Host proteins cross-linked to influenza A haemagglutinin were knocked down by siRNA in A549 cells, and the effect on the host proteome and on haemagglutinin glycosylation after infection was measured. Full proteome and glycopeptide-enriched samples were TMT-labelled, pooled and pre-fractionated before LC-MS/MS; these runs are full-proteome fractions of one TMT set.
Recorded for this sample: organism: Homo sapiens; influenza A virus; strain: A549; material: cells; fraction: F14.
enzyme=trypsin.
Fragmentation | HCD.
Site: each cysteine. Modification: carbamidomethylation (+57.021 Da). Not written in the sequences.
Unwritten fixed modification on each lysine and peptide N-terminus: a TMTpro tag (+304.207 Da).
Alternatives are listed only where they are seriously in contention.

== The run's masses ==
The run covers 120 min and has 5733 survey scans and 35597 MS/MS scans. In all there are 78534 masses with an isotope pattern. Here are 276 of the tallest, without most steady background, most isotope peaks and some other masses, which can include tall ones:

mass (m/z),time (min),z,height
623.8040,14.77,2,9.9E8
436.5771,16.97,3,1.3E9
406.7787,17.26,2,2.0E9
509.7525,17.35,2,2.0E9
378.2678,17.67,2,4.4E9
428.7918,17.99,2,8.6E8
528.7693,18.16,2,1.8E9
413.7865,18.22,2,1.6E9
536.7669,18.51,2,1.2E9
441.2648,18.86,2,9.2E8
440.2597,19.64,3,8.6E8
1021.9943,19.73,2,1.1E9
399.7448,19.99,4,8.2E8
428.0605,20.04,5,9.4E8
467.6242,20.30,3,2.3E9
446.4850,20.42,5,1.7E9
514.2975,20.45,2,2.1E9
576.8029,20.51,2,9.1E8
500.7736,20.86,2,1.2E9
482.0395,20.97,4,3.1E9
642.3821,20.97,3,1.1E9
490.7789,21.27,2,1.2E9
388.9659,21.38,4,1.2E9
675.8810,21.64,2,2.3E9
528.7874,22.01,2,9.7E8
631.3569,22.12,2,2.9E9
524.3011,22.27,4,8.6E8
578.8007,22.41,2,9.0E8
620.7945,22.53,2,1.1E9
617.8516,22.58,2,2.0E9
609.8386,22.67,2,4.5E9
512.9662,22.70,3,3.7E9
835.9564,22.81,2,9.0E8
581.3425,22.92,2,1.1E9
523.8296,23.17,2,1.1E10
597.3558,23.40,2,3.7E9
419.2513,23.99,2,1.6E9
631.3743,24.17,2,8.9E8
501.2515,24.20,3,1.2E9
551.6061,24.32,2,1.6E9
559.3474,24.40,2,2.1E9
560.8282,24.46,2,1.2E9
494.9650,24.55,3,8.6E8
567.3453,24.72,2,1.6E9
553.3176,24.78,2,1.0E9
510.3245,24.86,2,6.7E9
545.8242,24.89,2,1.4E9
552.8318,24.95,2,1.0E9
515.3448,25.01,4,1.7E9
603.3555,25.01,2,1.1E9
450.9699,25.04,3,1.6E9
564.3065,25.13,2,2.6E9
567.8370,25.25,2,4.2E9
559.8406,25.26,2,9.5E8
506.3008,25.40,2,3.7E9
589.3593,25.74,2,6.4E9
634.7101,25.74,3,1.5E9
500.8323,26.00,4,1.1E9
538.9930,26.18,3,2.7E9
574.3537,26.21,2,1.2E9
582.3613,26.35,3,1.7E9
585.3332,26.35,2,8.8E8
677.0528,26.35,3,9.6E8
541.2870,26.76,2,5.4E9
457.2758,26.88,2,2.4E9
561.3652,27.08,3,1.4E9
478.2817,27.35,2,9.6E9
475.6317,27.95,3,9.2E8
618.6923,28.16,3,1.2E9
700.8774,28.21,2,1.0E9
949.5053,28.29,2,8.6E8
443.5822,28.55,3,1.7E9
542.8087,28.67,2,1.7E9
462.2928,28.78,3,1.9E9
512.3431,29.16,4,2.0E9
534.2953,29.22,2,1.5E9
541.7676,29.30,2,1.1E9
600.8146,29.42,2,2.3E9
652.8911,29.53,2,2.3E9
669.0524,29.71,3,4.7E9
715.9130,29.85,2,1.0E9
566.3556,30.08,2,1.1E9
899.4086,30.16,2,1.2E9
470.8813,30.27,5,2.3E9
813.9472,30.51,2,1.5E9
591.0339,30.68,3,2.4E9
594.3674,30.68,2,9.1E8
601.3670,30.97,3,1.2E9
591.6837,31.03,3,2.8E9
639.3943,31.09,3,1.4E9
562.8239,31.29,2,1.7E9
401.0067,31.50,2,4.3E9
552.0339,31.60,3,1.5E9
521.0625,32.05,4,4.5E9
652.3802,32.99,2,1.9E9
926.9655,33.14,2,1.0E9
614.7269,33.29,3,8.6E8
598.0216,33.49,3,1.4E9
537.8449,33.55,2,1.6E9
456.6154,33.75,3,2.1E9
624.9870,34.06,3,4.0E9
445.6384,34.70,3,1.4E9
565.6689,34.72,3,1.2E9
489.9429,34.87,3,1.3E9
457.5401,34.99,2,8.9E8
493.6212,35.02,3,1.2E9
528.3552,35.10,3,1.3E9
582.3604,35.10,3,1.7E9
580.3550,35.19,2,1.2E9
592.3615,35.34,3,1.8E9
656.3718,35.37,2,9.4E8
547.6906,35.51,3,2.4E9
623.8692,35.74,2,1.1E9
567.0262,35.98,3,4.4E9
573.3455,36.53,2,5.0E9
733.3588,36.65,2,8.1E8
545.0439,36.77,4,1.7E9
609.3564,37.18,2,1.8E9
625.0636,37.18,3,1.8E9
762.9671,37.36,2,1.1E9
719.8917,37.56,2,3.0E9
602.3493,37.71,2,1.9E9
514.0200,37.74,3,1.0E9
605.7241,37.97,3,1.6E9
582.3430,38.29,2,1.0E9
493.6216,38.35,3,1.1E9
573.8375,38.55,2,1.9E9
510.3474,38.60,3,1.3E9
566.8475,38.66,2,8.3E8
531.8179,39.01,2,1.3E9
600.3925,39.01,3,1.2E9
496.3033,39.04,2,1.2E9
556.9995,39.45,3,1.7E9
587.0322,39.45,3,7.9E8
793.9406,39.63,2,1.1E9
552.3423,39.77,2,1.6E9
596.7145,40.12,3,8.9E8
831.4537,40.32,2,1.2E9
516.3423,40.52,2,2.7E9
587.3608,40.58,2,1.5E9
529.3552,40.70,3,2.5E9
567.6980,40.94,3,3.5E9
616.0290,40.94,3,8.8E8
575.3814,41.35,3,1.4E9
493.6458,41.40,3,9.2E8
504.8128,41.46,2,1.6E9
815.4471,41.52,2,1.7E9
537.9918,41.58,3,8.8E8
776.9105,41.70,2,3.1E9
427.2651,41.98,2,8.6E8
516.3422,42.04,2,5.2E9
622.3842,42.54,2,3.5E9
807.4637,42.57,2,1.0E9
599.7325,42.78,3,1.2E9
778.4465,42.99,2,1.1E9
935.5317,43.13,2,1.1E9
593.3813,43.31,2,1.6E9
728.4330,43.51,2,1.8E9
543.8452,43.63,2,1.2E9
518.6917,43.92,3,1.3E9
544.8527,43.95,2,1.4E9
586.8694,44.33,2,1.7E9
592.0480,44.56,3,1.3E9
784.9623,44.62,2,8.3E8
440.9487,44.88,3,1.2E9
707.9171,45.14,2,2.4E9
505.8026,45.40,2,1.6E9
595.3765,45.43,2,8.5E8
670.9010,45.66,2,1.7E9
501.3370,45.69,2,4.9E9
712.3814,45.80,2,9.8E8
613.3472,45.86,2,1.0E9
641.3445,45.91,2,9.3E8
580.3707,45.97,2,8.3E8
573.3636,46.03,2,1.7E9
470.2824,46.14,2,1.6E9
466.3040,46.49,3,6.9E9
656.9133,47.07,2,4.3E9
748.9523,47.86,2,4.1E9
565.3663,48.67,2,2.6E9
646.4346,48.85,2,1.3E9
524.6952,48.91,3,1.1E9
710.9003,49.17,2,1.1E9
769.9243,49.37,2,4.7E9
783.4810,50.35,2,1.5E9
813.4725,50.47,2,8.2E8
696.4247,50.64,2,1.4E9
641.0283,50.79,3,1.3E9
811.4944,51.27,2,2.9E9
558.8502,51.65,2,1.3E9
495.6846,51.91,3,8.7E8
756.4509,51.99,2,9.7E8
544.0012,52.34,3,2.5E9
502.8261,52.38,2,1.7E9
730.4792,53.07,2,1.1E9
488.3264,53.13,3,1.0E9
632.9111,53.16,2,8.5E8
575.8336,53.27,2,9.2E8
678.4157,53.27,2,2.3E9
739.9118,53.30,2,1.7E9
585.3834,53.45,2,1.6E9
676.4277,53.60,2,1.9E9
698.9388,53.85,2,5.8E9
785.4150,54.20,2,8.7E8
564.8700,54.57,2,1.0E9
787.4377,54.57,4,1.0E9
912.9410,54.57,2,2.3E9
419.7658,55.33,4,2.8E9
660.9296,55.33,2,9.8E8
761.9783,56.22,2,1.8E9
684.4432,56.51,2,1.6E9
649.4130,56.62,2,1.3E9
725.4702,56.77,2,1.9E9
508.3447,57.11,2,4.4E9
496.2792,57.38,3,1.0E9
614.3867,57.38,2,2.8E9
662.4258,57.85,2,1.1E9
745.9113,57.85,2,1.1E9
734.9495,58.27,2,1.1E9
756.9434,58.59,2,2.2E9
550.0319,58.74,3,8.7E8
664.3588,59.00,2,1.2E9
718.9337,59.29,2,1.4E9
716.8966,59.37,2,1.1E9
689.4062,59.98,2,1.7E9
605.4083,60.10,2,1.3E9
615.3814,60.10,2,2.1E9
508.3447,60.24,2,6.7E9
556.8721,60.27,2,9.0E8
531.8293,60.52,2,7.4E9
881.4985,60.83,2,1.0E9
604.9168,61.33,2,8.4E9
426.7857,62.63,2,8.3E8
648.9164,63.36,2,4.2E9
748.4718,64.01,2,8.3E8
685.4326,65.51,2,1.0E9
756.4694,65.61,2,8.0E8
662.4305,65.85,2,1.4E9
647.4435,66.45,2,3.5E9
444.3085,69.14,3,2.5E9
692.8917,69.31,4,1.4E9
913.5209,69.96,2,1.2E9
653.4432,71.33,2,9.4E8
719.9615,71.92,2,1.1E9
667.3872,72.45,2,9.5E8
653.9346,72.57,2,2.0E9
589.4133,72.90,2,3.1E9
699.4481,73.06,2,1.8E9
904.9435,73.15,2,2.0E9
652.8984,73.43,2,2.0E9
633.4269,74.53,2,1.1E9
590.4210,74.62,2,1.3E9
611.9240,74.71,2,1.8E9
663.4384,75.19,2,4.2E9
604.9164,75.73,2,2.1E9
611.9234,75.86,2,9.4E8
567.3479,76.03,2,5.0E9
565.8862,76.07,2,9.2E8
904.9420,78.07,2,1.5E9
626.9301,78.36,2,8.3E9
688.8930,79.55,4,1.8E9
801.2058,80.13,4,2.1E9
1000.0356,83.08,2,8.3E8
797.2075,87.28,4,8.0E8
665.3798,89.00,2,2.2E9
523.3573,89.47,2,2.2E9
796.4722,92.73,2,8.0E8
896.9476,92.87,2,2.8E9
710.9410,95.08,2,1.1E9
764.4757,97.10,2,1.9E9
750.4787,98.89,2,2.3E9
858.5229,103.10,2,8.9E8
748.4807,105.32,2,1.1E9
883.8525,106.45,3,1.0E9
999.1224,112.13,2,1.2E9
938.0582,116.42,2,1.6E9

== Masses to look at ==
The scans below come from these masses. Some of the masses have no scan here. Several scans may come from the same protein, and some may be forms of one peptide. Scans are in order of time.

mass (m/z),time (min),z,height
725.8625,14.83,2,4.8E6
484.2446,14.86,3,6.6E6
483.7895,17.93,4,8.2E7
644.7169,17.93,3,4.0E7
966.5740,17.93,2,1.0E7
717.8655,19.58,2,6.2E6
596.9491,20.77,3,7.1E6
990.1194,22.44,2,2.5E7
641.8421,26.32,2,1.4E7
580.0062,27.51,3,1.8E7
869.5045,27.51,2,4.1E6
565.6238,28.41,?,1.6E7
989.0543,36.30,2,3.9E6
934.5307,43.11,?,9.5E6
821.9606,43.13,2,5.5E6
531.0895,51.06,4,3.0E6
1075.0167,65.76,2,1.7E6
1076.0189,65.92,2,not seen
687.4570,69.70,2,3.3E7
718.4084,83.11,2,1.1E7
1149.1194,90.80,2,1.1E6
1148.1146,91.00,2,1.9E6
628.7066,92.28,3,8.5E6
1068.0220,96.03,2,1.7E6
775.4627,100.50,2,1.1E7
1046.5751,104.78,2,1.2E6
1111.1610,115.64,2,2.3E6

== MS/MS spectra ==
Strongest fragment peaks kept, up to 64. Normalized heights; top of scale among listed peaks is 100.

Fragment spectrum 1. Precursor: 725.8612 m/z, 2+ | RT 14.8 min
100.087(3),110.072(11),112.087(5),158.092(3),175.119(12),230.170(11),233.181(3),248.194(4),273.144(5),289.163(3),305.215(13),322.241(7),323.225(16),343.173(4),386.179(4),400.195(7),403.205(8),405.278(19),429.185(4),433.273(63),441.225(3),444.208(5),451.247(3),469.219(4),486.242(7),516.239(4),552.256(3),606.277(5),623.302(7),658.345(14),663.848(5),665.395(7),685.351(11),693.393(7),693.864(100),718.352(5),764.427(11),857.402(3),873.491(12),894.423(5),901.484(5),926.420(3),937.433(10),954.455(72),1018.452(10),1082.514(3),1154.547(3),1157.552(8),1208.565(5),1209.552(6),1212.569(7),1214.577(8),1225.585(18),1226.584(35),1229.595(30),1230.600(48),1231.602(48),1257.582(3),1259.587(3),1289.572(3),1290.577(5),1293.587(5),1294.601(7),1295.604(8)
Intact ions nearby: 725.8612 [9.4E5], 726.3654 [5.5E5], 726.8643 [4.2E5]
Assigned peaks:
* 693.86 = p-CH4SO^2+
* 954.46 = y9-CH4SO
* 433.27 = b1
* 405.28 = a1
* 305.22 = whole tag
* 175.12 = y1
* 873.49 = a5
* 764.43 = b4
* 110.07 = Imm-H
* 1018.45 = y9
* 403.21 = y4
* 665.40 = a3
* 486.24 = y5-CH4SO
* 623.30 = y6-CH4SO
* 693.39 = b3
* 112.09 = Imm-R-NH3
* 901.48 = b5
* 386.18 = y4-NH3
* 469.22 = internal PYAH
* 289.16 = y3
* 857.40 = y8-CH4SO
* 158.09 = y1-NH3
* 451.25 = b5^2+
* 1259.59 = b9-NH3
ID: QPYAHM(ox)NGGR
How sure: very high
From: Insulin-like growth factor 1 receptor (IGF1R, P08069)

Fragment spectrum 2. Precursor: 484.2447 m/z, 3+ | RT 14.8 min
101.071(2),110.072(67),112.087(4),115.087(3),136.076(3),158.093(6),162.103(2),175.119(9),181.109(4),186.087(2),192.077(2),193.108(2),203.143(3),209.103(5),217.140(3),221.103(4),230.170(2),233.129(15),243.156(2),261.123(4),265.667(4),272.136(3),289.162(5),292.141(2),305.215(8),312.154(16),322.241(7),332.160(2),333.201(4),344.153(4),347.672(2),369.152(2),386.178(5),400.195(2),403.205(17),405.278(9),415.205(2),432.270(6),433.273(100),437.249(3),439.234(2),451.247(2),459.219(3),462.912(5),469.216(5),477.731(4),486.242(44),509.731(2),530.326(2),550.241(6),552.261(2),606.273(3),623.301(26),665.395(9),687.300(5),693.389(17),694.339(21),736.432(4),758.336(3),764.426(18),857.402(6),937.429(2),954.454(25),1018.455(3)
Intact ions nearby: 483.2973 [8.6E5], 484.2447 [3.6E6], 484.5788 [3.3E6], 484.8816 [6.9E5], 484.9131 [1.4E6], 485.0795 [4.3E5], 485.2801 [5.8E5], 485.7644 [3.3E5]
The same neutral mass as scan 1, in a different charge state and at about the same time. Shared peaks include that scan's b1, b3, b4, b5^2+, y1, y3, y4 and y9.
Assigned peaks:
* 433.27 = b1
* 110.07 = Imm-H
* 486.24 = y5-CH4SO
* 623.30 = y6-CH4SO
* 954.45 = y9-CH4SO
* 694.34 = y7-CH4SO
* 764.43 = b4
* 403.21 = y4
* 693.39 = b3
* 312.15 = y6-CH4SO^2+
* 233.13 = internal PY-CO
* 175.12 = y1
* 405.28 = a1
* 665.40 = a3
* 305.22 = whole tag
* 550.24 = y5
* 158.09 = y1-NH3
* 857.40 = y8-CH4SO
* 462.91 = p-CH4SO^3+
* 209.10 = internal AH
* 289.16 = y3
* 386.18 = y4-NH3
* 469.22 = internal PYAH
* 687.30 = y6
* 261.12 = internal PY
* 477.73 = y9-CH4SO^2+
* 344.15 = y6^2+
* 181.11 = internal AH-CO
* 112.09 = Imm-R-NH3
* 736.43 = a4
* 136.08 = Imm-Y
* 758.34 = y7
* 272.14 = y3-NH3
* 1018.46 = y9
* 530.33 = b2
* 451.25 = b5^2+
* 101.07 = Imm-Q
* 332.16 = internal PYA
* 509.73 = y9^2+
ID: QPYAHM(ox)NGGR
How sure: very high
From: Insulin-like growth factor 1 receptor (IGF1R, P08069)

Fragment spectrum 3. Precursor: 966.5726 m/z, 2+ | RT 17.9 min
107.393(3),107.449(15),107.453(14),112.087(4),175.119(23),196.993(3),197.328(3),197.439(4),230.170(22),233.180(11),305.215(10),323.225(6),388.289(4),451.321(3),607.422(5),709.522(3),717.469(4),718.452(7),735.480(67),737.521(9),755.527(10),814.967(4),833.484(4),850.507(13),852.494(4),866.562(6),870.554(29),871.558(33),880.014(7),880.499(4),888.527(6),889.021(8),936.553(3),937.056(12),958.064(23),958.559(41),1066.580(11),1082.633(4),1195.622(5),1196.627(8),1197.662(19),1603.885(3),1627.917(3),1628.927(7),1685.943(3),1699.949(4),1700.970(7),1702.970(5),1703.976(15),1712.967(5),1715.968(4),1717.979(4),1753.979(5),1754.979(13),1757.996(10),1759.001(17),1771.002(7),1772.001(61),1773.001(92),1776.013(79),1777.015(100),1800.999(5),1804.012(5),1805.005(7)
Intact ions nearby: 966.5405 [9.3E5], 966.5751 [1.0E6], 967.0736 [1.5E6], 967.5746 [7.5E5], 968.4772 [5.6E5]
Assigned peaks:
* 735.48 = y3
* 958.56 = p-NH3^2+ M+1
* 958.06 = p-NH3^2+
* 175.12 = y1
* 1197.66 = b5
* 850.51 = y4
* 1066.58 = y6
* 305.22 = whole tag
* 737.52 = b1
* 718.45 = y3-NH3
* 866.56 = b2
* 607.42 = y2
* 1195.62 = y7
* 112.09 = Imm-R-NH3
* 1082.63 = b4
* 717.47 = y3-H2O
* 833.48 = y4-NH3
* 709.52 = a1
ID: KESEDQKR
How sure: very high
From: MICOS complex subunit MIC19 (CHCHD3, Q9NX63)

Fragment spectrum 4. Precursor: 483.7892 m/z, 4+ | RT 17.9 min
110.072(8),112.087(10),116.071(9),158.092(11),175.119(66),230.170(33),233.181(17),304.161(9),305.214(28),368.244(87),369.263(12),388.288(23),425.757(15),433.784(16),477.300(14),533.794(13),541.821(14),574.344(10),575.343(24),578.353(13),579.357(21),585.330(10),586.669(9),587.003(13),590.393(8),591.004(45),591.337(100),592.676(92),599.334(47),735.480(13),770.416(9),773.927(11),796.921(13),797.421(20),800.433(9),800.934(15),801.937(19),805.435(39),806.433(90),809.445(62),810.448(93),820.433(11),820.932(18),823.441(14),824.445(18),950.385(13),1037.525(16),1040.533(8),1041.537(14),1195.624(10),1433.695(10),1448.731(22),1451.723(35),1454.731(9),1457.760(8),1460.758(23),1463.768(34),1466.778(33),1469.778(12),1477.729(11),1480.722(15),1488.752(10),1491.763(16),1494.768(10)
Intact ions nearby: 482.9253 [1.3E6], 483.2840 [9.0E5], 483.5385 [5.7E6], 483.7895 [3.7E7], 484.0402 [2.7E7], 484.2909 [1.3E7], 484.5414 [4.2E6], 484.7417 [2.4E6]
Same neutral mass as scan 3, at another charge and at about the same time. Recurring here: scan 3's y1, y3 and y7.
Assigned peaks:
* 368.24 = y3^2+
* 175.12 = y1
* 599.33 = b5^2+
* 805.44 = internal EDQK
* 305.21 = whole tag
* 433.78 = b2^2+
* 425.76 = y4^2+
* 477.30 = b3^2+
* 541.82 = b4^2+
* 533.79 = y6^2+
* 735.48 = y3
* 369.26 = b1^2+
* 158.09 = y1-NH3
* 112.09 = Imm-R-NH3
* 1195.62 = y7
* 590.39 = y2-NH3
ID: KESEDQKR
How sure: very high
From: MICOS complex subunit MIC19 (CHCHD3, Q9NX63)

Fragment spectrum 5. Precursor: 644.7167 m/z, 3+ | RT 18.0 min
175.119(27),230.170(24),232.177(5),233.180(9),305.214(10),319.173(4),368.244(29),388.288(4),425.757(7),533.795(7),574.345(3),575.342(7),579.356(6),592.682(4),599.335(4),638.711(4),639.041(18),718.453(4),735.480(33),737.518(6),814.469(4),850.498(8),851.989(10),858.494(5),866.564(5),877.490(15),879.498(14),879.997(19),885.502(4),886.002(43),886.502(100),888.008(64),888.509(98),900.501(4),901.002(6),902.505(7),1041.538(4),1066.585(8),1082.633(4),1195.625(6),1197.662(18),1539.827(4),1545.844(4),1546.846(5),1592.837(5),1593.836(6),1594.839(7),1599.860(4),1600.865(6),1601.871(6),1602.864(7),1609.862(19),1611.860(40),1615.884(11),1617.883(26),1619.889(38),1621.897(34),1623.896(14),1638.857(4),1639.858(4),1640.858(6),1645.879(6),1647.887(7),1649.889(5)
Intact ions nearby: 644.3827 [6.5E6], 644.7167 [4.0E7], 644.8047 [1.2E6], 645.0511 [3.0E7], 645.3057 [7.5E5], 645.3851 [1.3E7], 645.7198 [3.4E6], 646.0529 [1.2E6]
Same neutral mass as scan 4, in a different charge state and at about the same time. Shared peaks include scan 4's b5^2+, y1, y3, y3^2+, y4^2+, y6^2+ and y7.
Assigned peaks:
* 735.48 = y3
* 368.24 = y3^2+
* 175.12 = y1
* 1197.66 = b5
* 639.04 = p-NH3^3+
* 305.21 = whole tag
* 1066.59 = y6
* 533.80 = y6^2+
* 425.76 = y4^2+
* 737.52 = b1
* 1195.63 = y7
* 866.56 = b2
* 599.34 = b5^2+
* 638.71 = p-H2O^3+
* 718.45 = y3-NH3
* 1082.63 = b4
ID: KESEDQKR
How sure: very high
From: MICOS complex subunit MIC19 (CHCHD3, Q9NX63)

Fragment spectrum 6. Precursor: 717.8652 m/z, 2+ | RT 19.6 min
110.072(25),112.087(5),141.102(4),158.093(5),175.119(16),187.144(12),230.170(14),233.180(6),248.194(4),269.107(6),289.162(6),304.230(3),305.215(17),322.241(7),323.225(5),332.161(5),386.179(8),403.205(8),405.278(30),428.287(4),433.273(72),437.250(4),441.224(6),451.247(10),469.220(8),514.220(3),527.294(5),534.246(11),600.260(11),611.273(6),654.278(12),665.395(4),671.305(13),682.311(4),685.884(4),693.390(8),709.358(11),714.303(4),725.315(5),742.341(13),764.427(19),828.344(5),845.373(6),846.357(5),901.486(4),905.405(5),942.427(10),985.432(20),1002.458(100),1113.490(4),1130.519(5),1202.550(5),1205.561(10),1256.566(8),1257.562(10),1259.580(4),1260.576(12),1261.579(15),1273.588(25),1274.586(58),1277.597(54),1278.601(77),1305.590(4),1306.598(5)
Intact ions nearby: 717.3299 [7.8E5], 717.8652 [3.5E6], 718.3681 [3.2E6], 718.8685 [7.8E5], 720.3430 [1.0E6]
Relative to scan 1, this peptide measures about 15.99 Da lighter. Recurring here: that scan's b1, b3, b4, b5, b5^2+, y1, y3 and y4. Shifted by that mass: that scan's y9 to 1002.46.
Assigned peaks:
* 1002.46 = y9
* 433.27 = b1
* 405.28 = a1
* 110.07 = Imm-H
* 985.43 = y9-NH3
* 764.43 = b4
* 305.22 = whole tag
* 175.12 = y1
* 742.34 = y7
* 671.31 = y6
* 654.28 = y6-NH3
* 709.36 = p-NH3^2+
* 600.26 = internal PYAHM
* 534.25 = y5
* 451.25 = b5^2+
* 403.21 = y4
* 469.22 = internal PYAH
* 386.18 = y4-NH3
* 693.39 = b3
* 289.16 = y3
* 269.11 = internal HM
* 112.09 = Imm-R-NH3
* 905.41 = y8
* 725.32 = y7-NH3
* 158.09 = y1-NH3
* 332.16 = internal PYA
* 714.30 = internal PYAHMN
* 901.49 = b5
* 665.40 = a3
ID: QPYAHMNGGR
How sure: very high
From: Insulin-like growth factor 1 receptor (IGF1R, P08069)

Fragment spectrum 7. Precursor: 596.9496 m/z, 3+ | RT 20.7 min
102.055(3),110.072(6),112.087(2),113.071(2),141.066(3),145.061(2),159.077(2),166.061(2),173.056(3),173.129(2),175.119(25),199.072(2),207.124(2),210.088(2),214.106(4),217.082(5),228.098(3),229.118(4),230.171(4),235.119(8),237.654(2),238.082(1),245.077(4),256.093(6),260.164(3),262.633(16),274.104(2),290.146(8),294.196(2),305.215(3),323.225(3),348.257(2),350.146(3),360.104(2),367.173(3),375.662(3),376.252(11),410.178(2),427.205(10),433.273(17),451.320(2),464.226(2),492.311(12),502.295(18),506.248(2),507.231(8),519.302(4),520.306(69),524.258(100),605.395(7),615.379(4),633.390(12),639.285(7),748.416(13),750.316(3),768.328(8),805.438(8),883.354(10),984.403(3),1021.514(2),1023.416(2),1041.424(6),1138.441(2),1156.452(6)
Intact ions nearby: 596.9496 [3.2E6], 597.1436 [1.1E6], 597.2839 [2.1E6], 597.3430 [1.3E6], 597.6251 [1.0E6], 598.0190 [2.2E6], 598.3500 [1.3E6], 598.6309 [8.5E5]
Assigned peaks:
* 524.26 = y4
* 520.31 = b3
* 175.12 = y1
* 502.30 = b3-H2O
* 433.27 = b2
* 262.63 = y4^2+
* 748.42 = b5
* 633.39 = b4
* 492.31 = a3
* 376.25 = b1
* 883.35 = y7
* 427.21 = y3
* 235.12 = internal PH
* 805.44 = b6
* 290.15 = y2
* 507.23 = y4-NH3
* 768.33 = y6
* 639.29 = y5
* 605.40 = a4
* 1041.42 = y9
* 256.09 = internal DGT-H2O
* 110.07 = Imm-H
* 1156.45 = y10
* 217.08 = internal TD
* 214.11 = y3^2+
* 245.08 = internal DE
* 615.38 = b4-H2O
* 229.12 = internal ID
* 305.22 = whole tag
* 173.06 = internal DG
* 350.15 = internal DPH
* 984.40 = y8
* 750.32 = y6-H2O
* 141.07 = internal GT-H2O
* 102.06 = Imm-E
* 375.66 = y6-H2O^2+
* 410.18 = y3-NH3
* 348.26 = a1
* 199.07 = internal TD-H2O
* 207.12 = internal PH-CO
* 506.25 = y4-H2O
* 159.08 = internal GT
* 274.10 = internal DGT
* 1021.51 = b8
* 1023.42 = y9-H2O
* 360.10 = internal DED
* 1138.44 = y10-H2O
* 145.06 = internal GS
* 112.09 = Imm-R-NH3
ID: AGSIDGTDEDPHDR
How sure: very high
From: U11/U12 small nuclear ribonucleoprotein 35 kDa protein (SNRNP35, Q16560)

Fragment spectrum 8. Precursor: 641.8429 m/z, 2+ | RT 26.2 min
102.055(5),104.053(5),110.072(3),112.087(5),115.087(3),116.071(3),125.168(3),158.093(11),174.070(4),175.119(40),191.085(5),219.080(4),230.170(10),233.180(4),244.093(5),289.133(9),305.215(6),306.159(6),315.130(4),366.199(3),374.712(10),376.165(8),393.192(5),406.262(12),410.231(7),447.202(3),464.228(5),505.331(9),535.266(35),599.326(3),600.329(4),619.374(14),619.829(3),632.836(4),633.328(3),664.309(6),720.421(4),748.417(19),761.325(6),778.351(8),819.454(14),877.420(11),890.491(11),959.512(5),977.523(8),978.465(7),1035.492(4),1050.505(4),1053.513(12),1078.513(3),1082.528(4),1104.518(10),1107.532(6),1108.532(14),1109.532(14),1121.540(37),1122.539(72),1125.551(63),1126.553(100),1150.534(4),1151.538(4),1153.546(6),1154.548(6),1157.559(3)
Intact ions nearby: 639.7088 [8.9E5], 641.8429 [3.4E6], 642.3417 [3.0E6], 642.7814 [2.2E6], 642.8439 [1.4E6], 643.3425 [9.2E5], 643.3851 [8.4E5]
Assigned peaks:
* 175.12 = y1
* 535.27 = y5
* 748.42 = b4
* 819.45 = b5
* 619.37 = b3
* 406.26 = b1
* 877.42 = y8
* 890.49 = b6
* 158.09 = y1-NH3
* 505.33 = b2
* 289.13 = y2-NH3
* 778.35 = y7
* 376.17 = y3-NH3
* 977.52 = b7
* 306.16 = y2
* 761.33 = y7-NH3
* 664.31 = y6
* 305.22 = whole tag
* 959.51 = b7-H2O
* 112.09 = Imm-R-NH3
* 104.05 = Imm-M
* 102.06 = Imm-E
* 393.19 = y3
* 464.23 = y4
* 315.13 = internal NEA
* 632.84 = p-H2O^2+
* 720.42 = a4
* 447.20 = y4-NH3
* 633.33 = p-NH3^2+
ID: TVNEAASMR
How sure: very high
From: Insulin-like growth factor 1 receptor (IGF1R, P08069)

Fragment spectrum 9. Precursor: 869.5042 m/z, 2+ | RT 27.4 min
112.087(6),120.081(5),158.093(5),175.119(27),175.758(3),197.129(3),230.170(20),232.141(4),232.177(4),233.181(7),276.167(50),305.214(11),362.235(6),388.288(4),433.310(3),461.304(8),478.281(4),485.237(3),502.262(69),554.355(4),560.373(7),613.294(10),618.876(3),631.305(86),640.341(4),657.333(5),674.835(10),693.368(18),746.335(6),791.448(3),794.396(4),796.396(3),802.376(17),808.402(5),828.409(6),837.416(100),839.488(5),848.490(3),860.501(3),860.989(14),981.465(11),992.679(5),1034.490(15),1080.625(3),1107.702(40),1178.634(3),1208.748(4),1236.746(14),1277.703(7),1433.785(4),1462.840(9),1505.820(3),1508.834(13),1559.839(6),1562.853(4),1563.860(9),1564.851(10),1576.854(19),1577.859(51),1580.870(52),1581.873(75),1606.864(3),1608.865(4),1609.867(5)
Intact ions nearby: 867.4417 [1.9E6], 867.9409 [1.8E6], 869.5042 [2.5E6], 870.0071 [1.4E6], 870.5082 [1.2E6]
Assigned peaks:
* 631.31 = y5
* 502.26 = y4
* 276.17 = y2
* 1107.70 = b5
* 175.12 = y1
* 860.99 = p-NH3^2+
* 1236.75 = b6
* 305.21 = whole tag
* 613.29 = y5-H2O
* 1462.84 = b8
* 461.30 = b2
* 1277.70 = y8
* 560.37 = b3
* 746.34 = y6
* 362.24 = b1
* 112.09 = Imm-R-NH3
* 992.68 = b4
* 158.09 = y1-NH3
* 554.36 = b5^2+
* 1208.75 = a6
* 1178.63 = y7
* 618.88 = b6^2+
* 860.50 = p-H2O^2+
* 485.24 = y4-NH3
* 433.31 = a2
ID: GVVKDEPETR
How sure: very high
From: Insulin-like growth factor 1 receptor (IGF1R, P08069)

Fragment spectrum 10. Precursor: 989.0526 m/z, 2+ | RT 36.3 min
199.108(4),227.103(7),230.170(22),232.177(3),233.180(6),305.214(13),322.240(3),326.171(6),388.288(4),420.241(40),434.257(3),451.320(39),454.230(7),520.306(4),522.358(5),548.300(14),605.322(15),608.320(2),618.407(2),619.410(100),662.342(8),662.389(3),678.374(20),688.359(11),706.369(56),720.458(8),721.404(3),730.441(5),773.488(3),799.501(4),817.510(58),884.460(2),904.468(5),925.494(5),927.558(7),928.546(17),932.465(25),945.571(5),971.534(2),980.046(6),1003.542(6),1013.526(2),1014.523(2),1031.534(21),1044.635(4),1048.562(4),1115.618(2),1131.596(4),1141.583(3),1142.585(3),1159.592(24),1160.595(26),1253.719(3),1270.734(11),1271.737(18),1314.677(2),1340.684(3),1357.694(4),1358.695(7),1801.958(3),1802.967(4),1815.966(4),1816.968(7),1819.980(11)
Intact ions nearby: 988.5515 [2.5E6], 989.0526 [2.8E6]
Assigned peaks:
* 619.41 = y3
* 817.51 = y5
* 706.37 = b4
* 420.24 = b1
* 451.32 = y1
* 1160.60 = b8 M+1
* 932.47 = b6
* 1159.59 = b8
* 1031.53 = b7
* 678.37 = a4
* 1271.74 = y9 M+1
* 928.55 = y6-NH3
* 605.32 = b3
* 548.30 = b2
* 305.21 = whole tag
* 1270.73 = y9
* 688.36 = b4-H2O
* 720.46 = y4
* 454.23 = internal PEVQ
* 227.10 = internal PE
* 927.56 = y6-H2O
* 1358.70 = b10 M+1
* 326.17 = internal PEV
* 1003.54 = a7
* 980.05 = p-NH3^2+
* 904.47 = a6
* 522.36 = y2
* 945.57 = y6
* 799.50 = y5-H2O
* 1357.69 = b10
* 199.11 = internal TP
* 1044.64 = y7
* 520.31 = a2
* 1131.60 = a8
* 1142.59 = b8-H2O M+1
* 1141.58 = b8-H2O
* 1014.52 = b7-H2O M+1
* 1013.53 = b7-H2O
ID: DQGTPEVQPTPAK via the M+1 peak
How sure: very high
From: ATP-dependent DNA helicase Q5 (RECQL5, O94762)

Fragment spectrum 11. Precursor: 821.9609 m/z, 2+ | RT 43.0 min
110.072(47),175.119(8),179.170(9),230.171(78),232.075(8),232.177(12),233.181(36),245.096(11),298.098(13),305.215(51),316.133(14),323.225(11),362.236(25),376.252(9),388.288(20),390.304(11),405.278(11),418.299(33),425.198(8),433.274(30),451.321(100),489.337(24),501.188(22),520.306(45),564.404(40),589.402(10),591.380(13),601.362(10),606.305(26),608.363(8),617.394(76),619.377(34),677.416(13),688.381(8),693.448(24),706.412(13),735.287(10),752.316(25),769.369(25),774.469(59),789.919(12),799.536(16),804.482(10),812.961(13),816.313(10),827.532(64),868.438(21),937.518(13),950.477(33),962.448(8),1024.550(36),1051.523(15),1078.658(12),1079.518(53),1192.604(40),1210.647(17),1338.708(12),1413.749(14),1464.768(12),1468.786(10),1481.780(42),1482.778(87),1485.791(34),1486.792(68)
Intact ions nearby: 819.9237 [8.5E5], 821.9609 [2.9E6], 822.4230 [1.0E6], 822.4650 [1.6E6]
Assigned peaks:
* 451.32 = y1
* 1079.52 = b8
* 305.22 = whole tag
* 520.31 = b3
* 564.40 = y2
* 1192.60 = b9
* 1024.55 = y6
* 619.38 = b4
* 950.48 = b7
* 433.27 = b2
* 362.24 = b1
* 693.45 = y3
* 1210.65 = y8
* 1051.52 = a8
* 706.41 = b5
* 937.52 = y5
* 591.38 = a4
* 812.96 = p-H2O^2+
* 405.28 = a2
* 804.48 = y4-H2O
* 601.36 = b4-H2O
ID: GASVSDEELK
How sure: very high
From: MICOS complex subunit MIC19 (CHCHD3, Q9NX63)

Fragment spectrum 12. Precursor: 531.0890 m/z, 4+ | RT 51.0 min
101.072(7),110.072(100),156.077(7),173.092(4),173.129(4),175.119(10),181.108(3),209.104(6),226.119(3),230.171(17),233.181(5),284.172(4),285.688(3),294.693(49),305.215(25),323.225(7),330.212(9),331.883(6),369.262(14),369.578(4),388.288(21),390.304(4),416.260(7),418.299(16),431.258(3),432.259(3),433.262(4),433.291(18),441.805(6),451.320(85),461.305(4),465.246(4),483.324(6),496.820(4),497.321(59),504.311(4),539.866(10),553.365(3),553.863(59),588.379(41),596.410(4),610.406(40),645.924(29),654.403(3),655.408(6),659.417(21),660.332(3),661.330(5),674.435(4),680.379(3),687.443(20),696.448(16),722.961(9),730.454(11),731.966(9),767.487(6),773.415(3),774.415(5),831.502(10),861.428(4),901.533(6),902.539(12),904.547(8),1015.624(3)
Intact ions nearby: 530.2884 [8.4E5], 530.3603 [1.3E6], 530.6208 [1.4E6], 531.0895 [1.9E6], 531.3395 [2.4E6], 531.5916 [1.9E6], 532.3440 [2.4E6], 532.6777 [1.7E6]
Assigned peaks:
* 110.07 = Imm-H
* 451.32 = y1
* 553.86 = b4^2+
* 497.32 = b3^2+
* 294.69 = y2^2+
* 588.38 = y2
* 610.41 = b5^2+
* 645.92 = b6^2+
* 305.22 = whole tag
* 659.42 = y3
* 687.44 = b7-H2O^2+
* 433.29 = b2^2+
* 696.45 = b7^2+
* 369.26 = b1^2+
* 902.54 = y6
* 730.45 = y4
* 831.50 = y5
* 722.96 = b8-H2O^2+
* 330.21 = y3^2+
* 731.97 = b8^2+
* 101.07 = Imm-Q
* 209.10 = internal AH
* 767.49 = b9^2+
* 173.09 = internal AT
* 1015.62 = y7
* 181.11 = internal AH-CO
ID: KQQLLATAAHK
How sure: very high
From: ATP-dependent DNA helicase Q5 (RECQL5, O94762)

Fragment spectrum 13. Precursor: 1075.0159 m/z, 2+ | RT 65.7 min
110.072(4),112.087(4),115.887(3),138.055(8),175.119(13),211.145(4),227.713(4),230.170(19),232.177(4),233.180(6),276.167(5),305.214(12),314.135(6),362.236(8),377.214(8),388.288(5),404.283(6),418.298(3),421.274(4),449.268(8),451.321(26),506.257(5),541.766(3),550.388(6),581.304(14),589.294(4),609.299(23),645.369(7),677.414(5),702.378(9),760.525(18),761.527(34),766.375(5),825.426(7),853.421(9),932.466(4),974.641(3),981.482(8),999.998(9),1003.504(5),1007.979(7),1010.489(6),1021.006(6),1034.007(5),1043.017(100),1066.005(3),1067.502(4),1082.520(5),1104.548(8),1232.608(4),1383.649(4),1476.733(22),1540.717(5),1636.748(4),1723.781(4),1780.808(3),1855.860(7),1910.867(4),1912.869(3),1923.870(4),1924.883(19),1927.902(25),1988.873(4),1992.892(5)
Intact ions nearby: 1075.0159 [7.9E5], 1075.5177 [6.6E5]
Assigned peaks:
* 1043.02 = p-CH4SO^2+
* 609.30 = b3
* 1476.73 = y13-CH4SO
* 581.30 = a3
* 175.12 = y1
* 305.21 = whole tag
* 702.38 = y6-CH4SO
* 853.42 = b5
* 362.24 = b1
* 1104.55 = y10-CH4SO
* 981.48 = b6
* 377.21 = y3
* 449.27 = b2
* 825.43 = a5
* 1855.86 = b14-H2O
* 276.17 = y2
* 1003.50 = y9-CH4SO
* 1082.52 = b7
* 1540.72 = y13
* 766.38 = y6
* 506.26 = y4
* 932.47 = y8-CH4SO
* 1067.50 = y9
* 421.27 = a2
* 112.09 = Imm-R-NH3
* 589.29 = y5-CH4SO
* 1232.61 = y11-CH4SO
* 1383.65 = b10
* 1066.01 = p-H2O^2+
ID: GSCPFQTATELM(ox)ETTR
How sure: very high
From: ATP-dependent DNA helicase Q5 (RECQL5, O94762)

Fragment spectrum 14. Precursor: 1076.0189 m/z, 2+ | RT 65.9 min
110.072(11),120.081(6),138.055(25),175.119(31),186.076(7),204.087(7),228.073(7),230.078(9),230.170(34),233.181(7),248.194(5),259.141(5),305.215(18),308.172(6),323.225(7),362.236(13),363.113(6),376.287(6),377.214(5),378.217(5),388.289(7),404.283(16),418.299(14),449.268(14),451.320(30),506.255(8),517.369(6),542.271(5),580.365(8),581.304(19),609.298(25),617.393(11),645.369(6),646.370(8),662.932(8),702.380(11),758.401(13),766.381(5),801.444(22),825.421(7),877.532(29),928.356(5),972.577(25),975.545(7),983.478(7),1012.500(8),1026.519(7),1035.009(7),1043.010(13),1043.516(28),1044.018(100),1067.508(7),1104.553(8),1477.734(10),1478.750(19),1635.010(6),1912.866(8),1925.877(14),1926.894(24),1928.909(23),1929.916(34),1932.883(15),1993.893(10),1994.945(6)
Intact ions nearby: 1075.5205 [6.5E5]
Assigned peaks:
* 1044.02 = p-CH4SO^2+ M+2
* 175.12 = y1
* 1043.52 = p-CH4SO^2+ M+1
* 609.30 = b3
* 581.30 = a3
* 305.22 = whole tag
* 449.27 = b2
* 362.24 = b1
* 1043.01 = p-CH4SO^2+
* 702.38 = y6-CH4SO
* 506.26 = y4
* 1104.55 = y10-CH4SO
* 1067.51 = y9
* 120.08 = Imm-F
* 377.21 = y3
* 766.38 = y6
* 259.14 = y2-NH3
ID: GSCPFQTATELM(ox)ETTR via the M+2 peak
How sure: very high
From: ATP-dependent DNA helicase Q5 (RECQL5, O94762)

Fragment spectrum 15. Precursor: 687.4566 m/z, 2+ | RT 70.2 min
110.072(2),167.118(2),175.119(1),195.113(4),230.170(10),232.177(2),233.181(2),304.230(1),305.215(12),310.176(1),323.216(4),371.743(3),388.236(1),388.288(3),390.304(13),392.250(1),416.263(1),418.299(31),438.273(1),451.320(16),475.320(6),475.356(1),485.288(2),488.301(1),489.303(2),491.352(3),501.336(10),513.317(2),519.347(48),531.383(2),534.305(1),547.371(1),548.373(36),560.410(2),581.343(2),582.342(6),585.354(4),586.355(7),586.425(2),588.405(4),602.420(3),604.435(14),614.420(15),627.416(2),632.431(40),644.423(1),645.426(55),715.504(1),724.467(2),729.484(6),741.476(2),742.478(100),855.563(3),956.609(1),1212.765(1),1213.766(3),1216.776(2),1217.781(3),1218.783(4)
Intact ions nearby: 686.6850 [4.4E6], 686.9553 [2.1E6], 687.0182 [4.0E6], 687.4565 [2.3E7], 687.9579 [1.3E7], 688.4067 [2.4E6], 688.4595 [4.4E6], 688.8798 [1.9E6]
Assigned peaks:
* 742.48 = y4
* 645.43 = y3
* 519.35 = b2
* 632.43 = b3
* 548.37 = y2
* 418.30 = b1
* 451.32 = y1
* 614.42 = b3-H2O
* 604.44 = a3
* 390.30 = a1
* 305.22 = whole tag
* 501.34 = b2-H2O
* 729.48 = b4
* 195.11 = internal PP
* 371.74 = y4^2+
* 855.56 = y5
* 491.35 = a2
* 167.12 = internal PP-CO
* 627.42 = y3-H2O
* 724.47 = y4-H2O
* 956.61 = y6
ID: LTLPPPK
How sure: very high
From: Large ribosomal subunit protein mL51 (MRPL51, Q4U2R6)

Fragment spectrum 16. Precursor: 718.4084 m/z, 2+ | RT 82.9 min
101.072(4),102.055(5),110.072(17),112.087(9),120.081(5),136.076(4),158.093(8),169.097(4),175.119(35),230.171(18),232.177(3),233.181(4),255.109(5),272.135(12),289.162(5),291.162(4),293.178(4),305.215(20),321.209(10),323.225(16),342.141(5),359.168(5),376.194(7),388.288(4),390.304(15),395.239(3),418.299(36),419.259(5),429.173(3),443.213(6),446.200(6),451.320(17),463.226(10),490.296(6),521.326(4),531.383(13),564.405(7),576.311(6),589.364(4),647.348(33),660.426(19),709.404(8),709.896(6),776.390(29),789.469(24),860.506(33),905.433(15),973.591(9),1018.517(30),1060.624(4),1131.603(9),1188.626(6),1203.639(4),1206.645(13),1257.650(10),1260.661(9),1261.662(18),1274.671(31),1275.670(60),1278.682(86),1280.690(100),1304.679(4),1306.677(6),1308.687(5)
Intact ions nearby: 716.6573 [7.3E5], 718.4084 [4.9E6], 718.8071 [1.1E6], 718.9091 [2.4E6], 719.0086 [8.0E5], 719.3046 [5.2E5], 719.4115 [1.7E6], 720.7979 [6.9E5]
Assigned peaks:
* 418.30 = b1
* 175.12 = y1
* 647.35 = y6
* 860.51 = b5
* 1018.52 = y9
* 776.39 = y7
* 789.47 = b4
* 305.22 = whole tag
* 660.43 = b3
* 905.43 = y8
* 390.30 = a1
* 531.38 = b2
* 272.14 = y2-NH3
* 463.23 = y4
* 973.59 = b6
* 112.09 = Imm-R-NH3
* 709.40 = p-H2O^2+
* 158.09 = y1-NH3
* 376.19 = y3
* 446.20 = y4-NH3
* 576.31 = y5
* 443.21 = internal LEEA
* 709.90 = p-NH3^2+
* 359.17 = y3-NH3
* 289.16 = y2
* 102.06 = Imm-E
* 1060.62 = b7
ID: LLEEALSSNR
How sure: very high
From: ATP-dependent DNA helicase Q5 (RECQL5, O94762)

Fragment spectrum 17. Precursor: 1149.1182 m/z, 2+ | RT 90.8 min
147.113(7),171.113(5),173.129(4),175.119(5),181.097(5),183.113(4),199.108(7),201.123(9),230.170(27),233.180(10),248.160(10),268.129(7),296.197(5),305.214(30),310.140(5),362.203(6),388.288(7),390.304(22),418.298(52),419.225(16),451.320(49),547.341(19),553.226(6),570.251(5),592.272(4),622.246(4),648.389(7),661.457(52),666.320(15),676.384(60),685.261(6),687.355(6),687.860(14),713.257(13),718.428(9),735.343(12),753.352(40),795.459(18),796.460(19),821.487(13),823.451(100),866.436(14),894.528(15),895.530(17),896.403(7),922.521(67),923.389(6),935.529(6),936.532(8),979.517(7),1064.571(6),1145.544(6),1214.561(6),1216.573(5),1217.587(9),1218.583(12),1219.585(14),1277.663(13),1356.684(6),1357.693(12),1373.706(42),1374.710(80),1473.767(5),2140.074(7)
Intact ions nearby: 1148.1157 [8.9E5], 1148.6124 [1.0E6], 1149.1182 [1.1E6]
Assigned peaks:
* 823.45 = b4
* 1374.71 = y9 M+1
* 922.52 = b5
* 676.38 = b3
* 418.30 = b1
* 661.46 = y3
* 451.32 = y1
* 1373.71 = y9
* 305.21 = whole tag
* 390.30 = a1
* 796.46 = a4 M+1
* 547.34 = b2
* 795.46 = a4
* 895.53 = a5 M+1
* 894.53 = a5
* 866.44 = y12-NH3^2+
* 687.86 = y9^2+ M+1
* 713.26 = internal PPDENC
* 821.49 = y4
* 1357.69 = y9-NH3 M+1
* 936.53 = y5 M+1
* 648.39 = a3
* 935.53 = y5
* 1356.68 = y9-NH3
* 1064.57 = y6
* 687.36 = y9^2+
* 553.23 = internal PPDEN
* 310.14 = internal PPD
ID: IEEFVPPDENCPLK via the M+2 peak
How sure: very high
From: ATP-dependent DNA helicase Q5 (RECQL5, O94762)

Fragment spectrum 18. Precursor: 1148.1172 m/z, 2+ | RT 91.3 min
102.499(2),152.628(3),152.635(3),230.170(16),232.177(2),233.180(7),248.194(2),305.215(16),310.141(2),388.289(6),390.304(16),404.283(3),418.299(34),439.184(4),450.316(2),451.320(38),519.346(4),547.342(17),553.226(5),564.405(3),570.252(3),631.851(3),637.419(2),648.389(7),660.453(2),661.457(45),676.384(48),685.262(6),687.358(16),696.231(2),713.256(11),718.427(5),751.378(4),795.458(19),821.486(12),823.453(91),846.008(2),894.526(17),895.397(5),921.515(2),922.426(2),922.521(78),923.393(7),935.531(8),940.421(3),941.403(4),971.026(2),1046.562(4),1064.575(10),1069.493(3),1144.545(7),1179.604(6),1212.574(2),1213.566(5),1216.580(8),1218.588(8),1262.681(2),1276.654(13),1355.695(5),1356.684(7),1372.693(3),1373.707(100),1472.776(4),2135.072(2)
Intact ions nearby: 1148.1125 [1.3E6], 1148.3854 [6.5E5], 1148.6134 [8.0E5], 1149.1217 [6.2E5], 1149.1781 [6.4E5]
Assigned peaks:
* 1373.71 = y9
* 823.45 = b4
* 922.52 = b5
* 676.38 = b3
* 661.46 = y3
* 451.32 = y1
* 418.30 = b1
* 795.46 = a4
* 894.53 = a5
* 547.34 = b2
* 305.22 = whole tag
* 687.36 = y9^2+
* 390.30 = a1
* 1276.65 = y8
* 821.49 = y4
* 713.26 = internal PPDENC
* 1064.58 = y6
* 935.53 = y5
* 648.39 = a3
* 1356.68 = y9-NH3
* 1179.60 = y7
* 553.23 = internal PPDEN
* 1355.70 = y9-H2O
* 1472.78 = y10
* 439.18 = internal PPDE
* 1046.56 = y6-H2O
* 519.35 = a2
* 564.41 = y2
* 310.14 = internal PPD
ID: IEEFVPPDENCPLK
How sure: very high
From: ATP-dependent DNA helicase Q5 (RECQL5, O94762)

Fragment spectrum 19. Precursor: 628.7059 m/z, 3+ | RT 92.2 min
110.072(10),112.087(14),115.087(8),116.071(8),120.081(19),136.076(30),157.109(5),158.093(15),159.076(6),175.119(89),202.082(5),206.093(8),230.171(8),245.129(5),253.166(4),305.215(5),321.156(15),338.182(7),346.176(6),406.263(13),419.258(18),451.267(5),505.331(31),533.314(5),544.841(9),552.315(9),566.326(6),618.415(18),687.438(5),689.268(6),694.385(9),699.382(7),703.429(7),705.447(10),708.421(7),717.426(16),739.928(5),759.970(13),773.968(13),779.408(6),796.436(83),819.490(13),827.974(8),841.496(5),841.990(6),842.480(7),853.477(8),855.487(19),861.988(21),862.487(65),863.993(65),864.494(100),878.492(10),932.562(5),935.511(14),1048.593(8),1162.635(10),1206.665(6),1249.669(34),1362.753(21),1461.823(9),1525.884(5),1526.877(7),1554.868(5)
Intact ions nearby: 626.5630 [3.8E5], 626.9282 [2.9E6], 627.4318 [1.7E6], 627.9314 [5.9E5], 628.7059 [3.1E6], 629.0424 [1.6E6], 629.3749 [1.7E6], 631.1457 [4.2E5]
Assigned peaks:
* 175.12 = y1
* 796.44 = y6
* 1249.67 = y10-NH3
* 505.33 = b2
* 136.08 = Imm-Y
* 1362.75 = y11-NH3
* 120.08 = Imm-F
* 618.42 = b3
* 717.43 = b10^2+
* 158.09 = y1-NH3
* 321.16 = y2-NH3
* 112.09 = Imm-R-NH3
* 935.51 = y7-NH3
* 773.97 = b11^2+
* 819.49 = b5
* 406.26 = b1
* 1162.64 = y9-NH3
* 705.45 = b4
* 1461.82 = y12-NH3
* 544.84 = b7^2+
* 552.32 = y4
* 1048.59 = y8-NH3
* 708.42 = b10-H2O^2+
* 699.38 = y5
* 338.18 = y2
* 346.18 = internal PFT
* 779.41 = y6-NH3
* 202.08 = internal SN
* 451.27 = y3
* 305.22 = whole tag
* 687.44 = b4-H2O
* 245.13 = internal PF
* 157.11 = y1-H2O
* 739.93 = y12^2+
* 533.31 = y8^2+
ID: TVISNLRPFTLYR
How sure: very high
From: Insulin-like growth factor 1 receptor (IGF1R, P08069)

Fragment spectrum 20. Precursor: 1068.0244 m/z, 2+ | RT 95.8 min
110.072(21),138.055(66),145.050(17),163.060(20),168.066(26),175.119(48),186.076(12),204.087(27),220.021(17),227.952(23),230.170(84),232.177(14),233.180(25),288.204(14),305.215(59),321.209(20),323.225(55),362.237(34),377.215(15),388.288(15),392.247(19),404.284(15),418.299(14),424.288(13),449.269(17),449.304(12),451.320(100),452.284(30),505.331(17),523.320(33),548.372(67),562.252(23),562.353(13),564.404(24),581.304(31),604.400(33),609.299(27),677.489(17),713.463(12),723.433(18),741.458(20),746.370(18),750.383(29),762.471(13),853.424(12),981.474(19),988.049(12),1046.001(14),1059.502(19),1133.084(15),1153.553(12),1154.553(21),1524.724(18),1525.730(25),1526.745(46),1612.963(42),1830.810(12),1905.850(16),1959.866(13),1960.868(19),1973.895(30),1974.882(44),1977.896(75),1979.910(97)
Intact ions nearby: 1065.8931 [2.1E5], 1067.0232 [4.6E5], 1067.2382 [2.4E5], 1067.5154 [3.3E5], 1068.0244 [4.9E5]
Assigned peaks:
* 305.22 = whole tag
* 175.12 = y1
* 362.24 = b1
* 581.30 = a3
* 750.38 = y6
* 609.30 = b3
* 981.47 = b6
* 449.27 = b2
* 377.22 = y3
* 853.42 = b5
ID: GSCPFQTATELMETTR via the M+2 peak
How sure: high
From: ATP-dependent DNA helicase Q5 (RECQL5, O94762)

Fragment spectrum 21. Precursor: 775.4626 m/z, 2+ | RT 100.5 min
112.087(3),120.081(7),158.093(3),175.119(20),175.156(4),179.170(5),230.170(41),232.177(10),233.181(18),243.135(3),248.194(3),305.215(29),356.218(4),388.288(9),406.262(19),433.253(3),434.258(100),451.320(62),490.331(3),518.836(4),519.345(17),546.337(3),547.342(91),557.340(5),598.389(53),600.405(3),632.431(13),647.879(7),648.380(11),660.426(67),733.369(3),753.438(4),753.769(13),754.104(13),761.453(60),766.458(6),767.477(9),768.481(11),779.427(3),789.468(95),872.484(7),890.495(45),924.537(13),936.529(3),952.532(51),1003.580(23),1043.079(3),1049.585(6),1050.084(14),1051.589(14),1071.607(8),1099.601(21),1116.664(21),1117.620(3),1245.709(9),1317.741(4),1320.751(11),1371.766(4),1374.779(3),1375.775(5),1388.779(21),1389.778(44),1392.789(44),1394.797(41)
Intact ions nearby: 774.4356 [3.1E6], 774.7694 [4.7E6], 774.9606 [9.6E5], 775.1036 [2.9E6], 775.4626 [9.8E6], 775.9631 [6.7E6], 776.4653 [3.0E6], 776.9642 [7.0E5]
Assigned peaks:
* 434.26 = b1
* 789.47 = b4
* 547.34 = b2
* 660.43 = b3
* 451.32 = y1
* 761.45 = y3
* 598.39 = y2
* 952.53 = b5
* 890.50 = y4
* 305.22 = whole tag
* 1003.58 = y5
* 1099.60 = b6
* 1116.66 = y6
* 406.26 = a1
* 519.35 = a2
* 632.43 = a3
* 924.54 = a5
* 1071.61 = a6
* 872.48 = y4-H2O
* 120.08 = Imm-F
* 766.46 = p-H2O^2+
* 356.22 = internal LIE
* 243.14 = internal IE
ID: ELIEYFK
How sure: very high
From: Translation initiation factor eIF2B subunit alpha (EIF2B1, Q14232)

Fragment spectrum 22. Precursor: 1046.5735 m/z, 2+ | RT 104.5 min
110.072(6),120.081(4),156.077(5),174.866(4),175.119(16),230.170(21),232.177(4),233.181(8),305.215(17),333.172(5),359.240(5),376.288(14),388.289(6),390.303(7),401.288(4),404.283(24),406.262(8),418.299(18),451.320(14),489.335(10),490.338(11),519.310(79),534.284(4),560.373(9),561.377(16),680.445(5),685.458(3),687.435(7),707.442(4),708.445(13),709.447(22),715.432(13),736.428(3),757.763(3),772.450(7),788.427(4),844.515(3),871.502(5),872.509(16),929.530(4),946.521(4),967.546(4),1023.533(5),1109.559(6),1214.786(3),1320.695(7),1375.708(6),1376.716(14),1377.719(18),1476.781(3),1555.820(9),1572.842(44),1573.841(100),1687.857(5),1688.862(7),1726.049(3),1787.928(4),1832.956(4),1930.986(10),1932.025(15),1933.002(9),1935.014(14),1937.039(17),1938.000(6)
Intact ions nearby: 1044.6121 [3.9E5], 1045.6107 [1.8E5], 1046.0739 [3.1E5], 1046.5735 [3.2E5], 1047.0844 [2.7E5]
Assigned peaks:
* 1573.84 = y16 M+1
* 519.31 = b2
* 1572.84 = y16
* 404.28 = b1
* 1377.72 = y14 M+1
* 305.22 = whole tag
* 175.12 = y1
* 1376.72 = y14
* 376.29 = a1
* 715.43 = b4
* 1555.82 = y16-NH3
* 1688.86 = y17 M+1
* 772.45 = b5
* 687.44 = a4
* 1109.56 = y11
* 1687.86 = y17
* 359.24 = y3
* 788.43 = y8
* 120.08 = Imm-F
ID: VDPVGPLSFSGGVSELAR via the M+1 peak
How sure: high
From: DmX-like protein 1 (DMXL1, Q9Y485)

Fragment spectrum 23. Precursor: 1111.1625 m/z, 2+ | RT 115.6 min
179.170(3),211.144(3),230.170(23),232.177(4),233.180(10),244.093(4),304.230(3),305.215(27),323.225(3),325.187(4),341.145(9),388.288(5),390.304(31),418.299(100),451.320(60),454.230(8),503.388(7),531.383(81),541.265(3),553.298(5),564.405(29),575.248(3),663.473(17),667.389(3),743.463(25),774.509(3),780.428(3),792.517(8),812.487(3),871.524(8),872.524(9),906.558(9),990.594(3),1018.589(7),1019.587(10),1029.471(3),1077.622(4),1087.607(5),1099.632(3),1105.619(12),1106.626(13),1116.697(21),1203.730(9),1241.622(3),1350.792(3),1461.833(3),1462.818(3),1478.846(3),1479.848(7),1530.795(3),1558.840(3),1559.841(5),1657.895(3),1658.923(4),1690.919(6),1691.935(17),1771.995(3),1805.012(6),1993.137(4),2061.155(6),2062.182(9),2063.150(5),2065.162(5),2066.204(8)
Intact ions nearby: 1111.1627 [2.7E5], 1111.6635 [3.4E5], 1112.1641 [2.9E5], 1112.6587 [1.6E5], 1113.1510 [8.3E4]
Assigned peaks:
* 418.30 = b1
* 531.38 = b2
* 451.32 = y1
* 390.30 = a1
* 564.41 = y2
* 305.22 = whole tag
* 743.46 = b4
* 1116.70 = y7
* 663.47 = y3
* 1106.63 = b7 M+1
* 1105.62 = b7
* 906.56 = y5
* 872.52 = b5 M+1
* 1203.73 = y8
* 341.15 = internal PDQ
* 454.23 = internal LPDQ
* 871.52 = b5
* 792.52 = y4
* 1018.59 = b6
* 503.39 = a2
* 1690.92 = y12
* 553.30 = internal PLNEV
* 1087.61 = b7-H2O
* 244.09 = internal DQ
* 325.19 = internal PLN
* 1077.62 = a7
* 667.39 = y9-NH3^2+
* 990.59 = a6
* 1461.83 = y10-NH3
* 575.25 = internal PDQFS
* 1350.79 = y9
* 211.14 = internal LP
* 1478.85 = y10
* 774.51 = y4-H2O
* 1558.84 = b11
ID: ILPDQFSPLNEVLK
How sure: very high
From: DmX-like protein 1 (DMXL1, Q9Y485)

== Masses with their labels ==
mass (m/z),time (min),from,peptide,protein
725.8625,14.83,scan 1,QPYAHM(ox)NGGR,IGF1R
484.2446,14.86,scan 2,QPYAHM(ox)NGGR,IGF1R
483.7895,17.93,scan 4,KESEDQKR,CHCHD3
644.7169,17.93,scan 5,KESEDQKR,CHCHD3
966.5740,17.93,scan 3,KESEDQKR,CHCHD3
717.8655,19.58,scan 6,QPYAHMNGGR,IGF1R
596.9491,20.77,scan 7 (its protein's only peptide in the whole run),AGSIDGTDEDPHDR,SNRNP35 (rests on one peptide)
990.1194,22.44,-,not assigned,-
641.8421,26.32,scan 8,TVNEAASMR,IGF1R
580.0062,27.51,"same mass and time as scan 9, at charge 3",GVVKDEPETR,IGF1R
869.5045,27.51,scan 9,GVVKDEPETR,IGF1R
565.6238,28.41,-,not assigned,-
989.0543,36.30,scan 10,DQGTPEVQPTPAK via the M+1 peak,RECQL5
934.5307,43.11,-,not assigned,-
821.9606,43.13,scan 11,GASVSDEELK,CHCHD3
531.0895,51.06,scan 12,KQQLLATAAHK,RECQL5
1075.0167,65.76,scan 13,GSCPFQTATELM(ox)ETTR,RECQL5
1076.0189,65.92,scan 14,GSCPFQTATELM(ox)ETTR via the M+2 peak,RECQL5
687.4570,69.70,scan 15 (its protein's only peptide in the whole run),LTLPPPK,MRPL51 (rests on one peptide)
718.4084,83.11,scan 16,LLEEALSSNR,RECQL5
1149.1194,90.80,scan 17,IEEFVPPDENCPLK via the M+2 peak,RECQL5
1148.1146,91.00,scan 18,IEEFVPPDENCPLK,RECQL5
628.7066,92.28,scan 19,TVISNLRPFTLYR,IGF1R
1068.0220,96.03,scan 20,GSCPFQTATELMETTR via the M+2 peak,RECQL5
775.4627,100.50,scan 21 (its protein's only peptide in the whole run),ELIEYFK,EIF2B1 (rests on one peptide)
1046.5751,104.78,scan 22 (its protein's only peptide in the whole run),VDPVGPLSFSGGVSELAR via the M+1 peak,DMXL1 (rests on one peptide)
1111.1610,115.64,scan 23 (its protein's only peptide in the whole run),ILPDQFSPLNEVLK,DMXL1 (rests on one peptide)

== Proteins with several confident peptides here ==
- Scans 1, 2, 6, 8, 9 and 19: 4 peptides of Insulin-like growth factor 1 receptor (IGF1R, P08069). These scans cover residues 788-800, 1020-1029, 1034-1042 and 1344-1353 of its 1367 residues.
- Scans 3, 4, 5 and 11: 2 peptides of MICOS complex subunit MIC19 (CHCHD3, Q9NX63). These scans cover residues 54-63 and 77-84 of its 227 residues.
- Scans 10, 12, 13, 14, 16, 17, 18 and 20: 5 peptides of ATP-dependent DNA helicase Q5 (RECQL5, O94762). These scans cover residues 522-535, 556-565, 662-677, 749-759 and 836-848 of its 991 residues.
- Scans 22 and 23: 2 peptides of DmX-like protein 1 (DMXL1, Q9Y485). These scans cover residues 710-727 and 3007-3020 of its 3027 residues.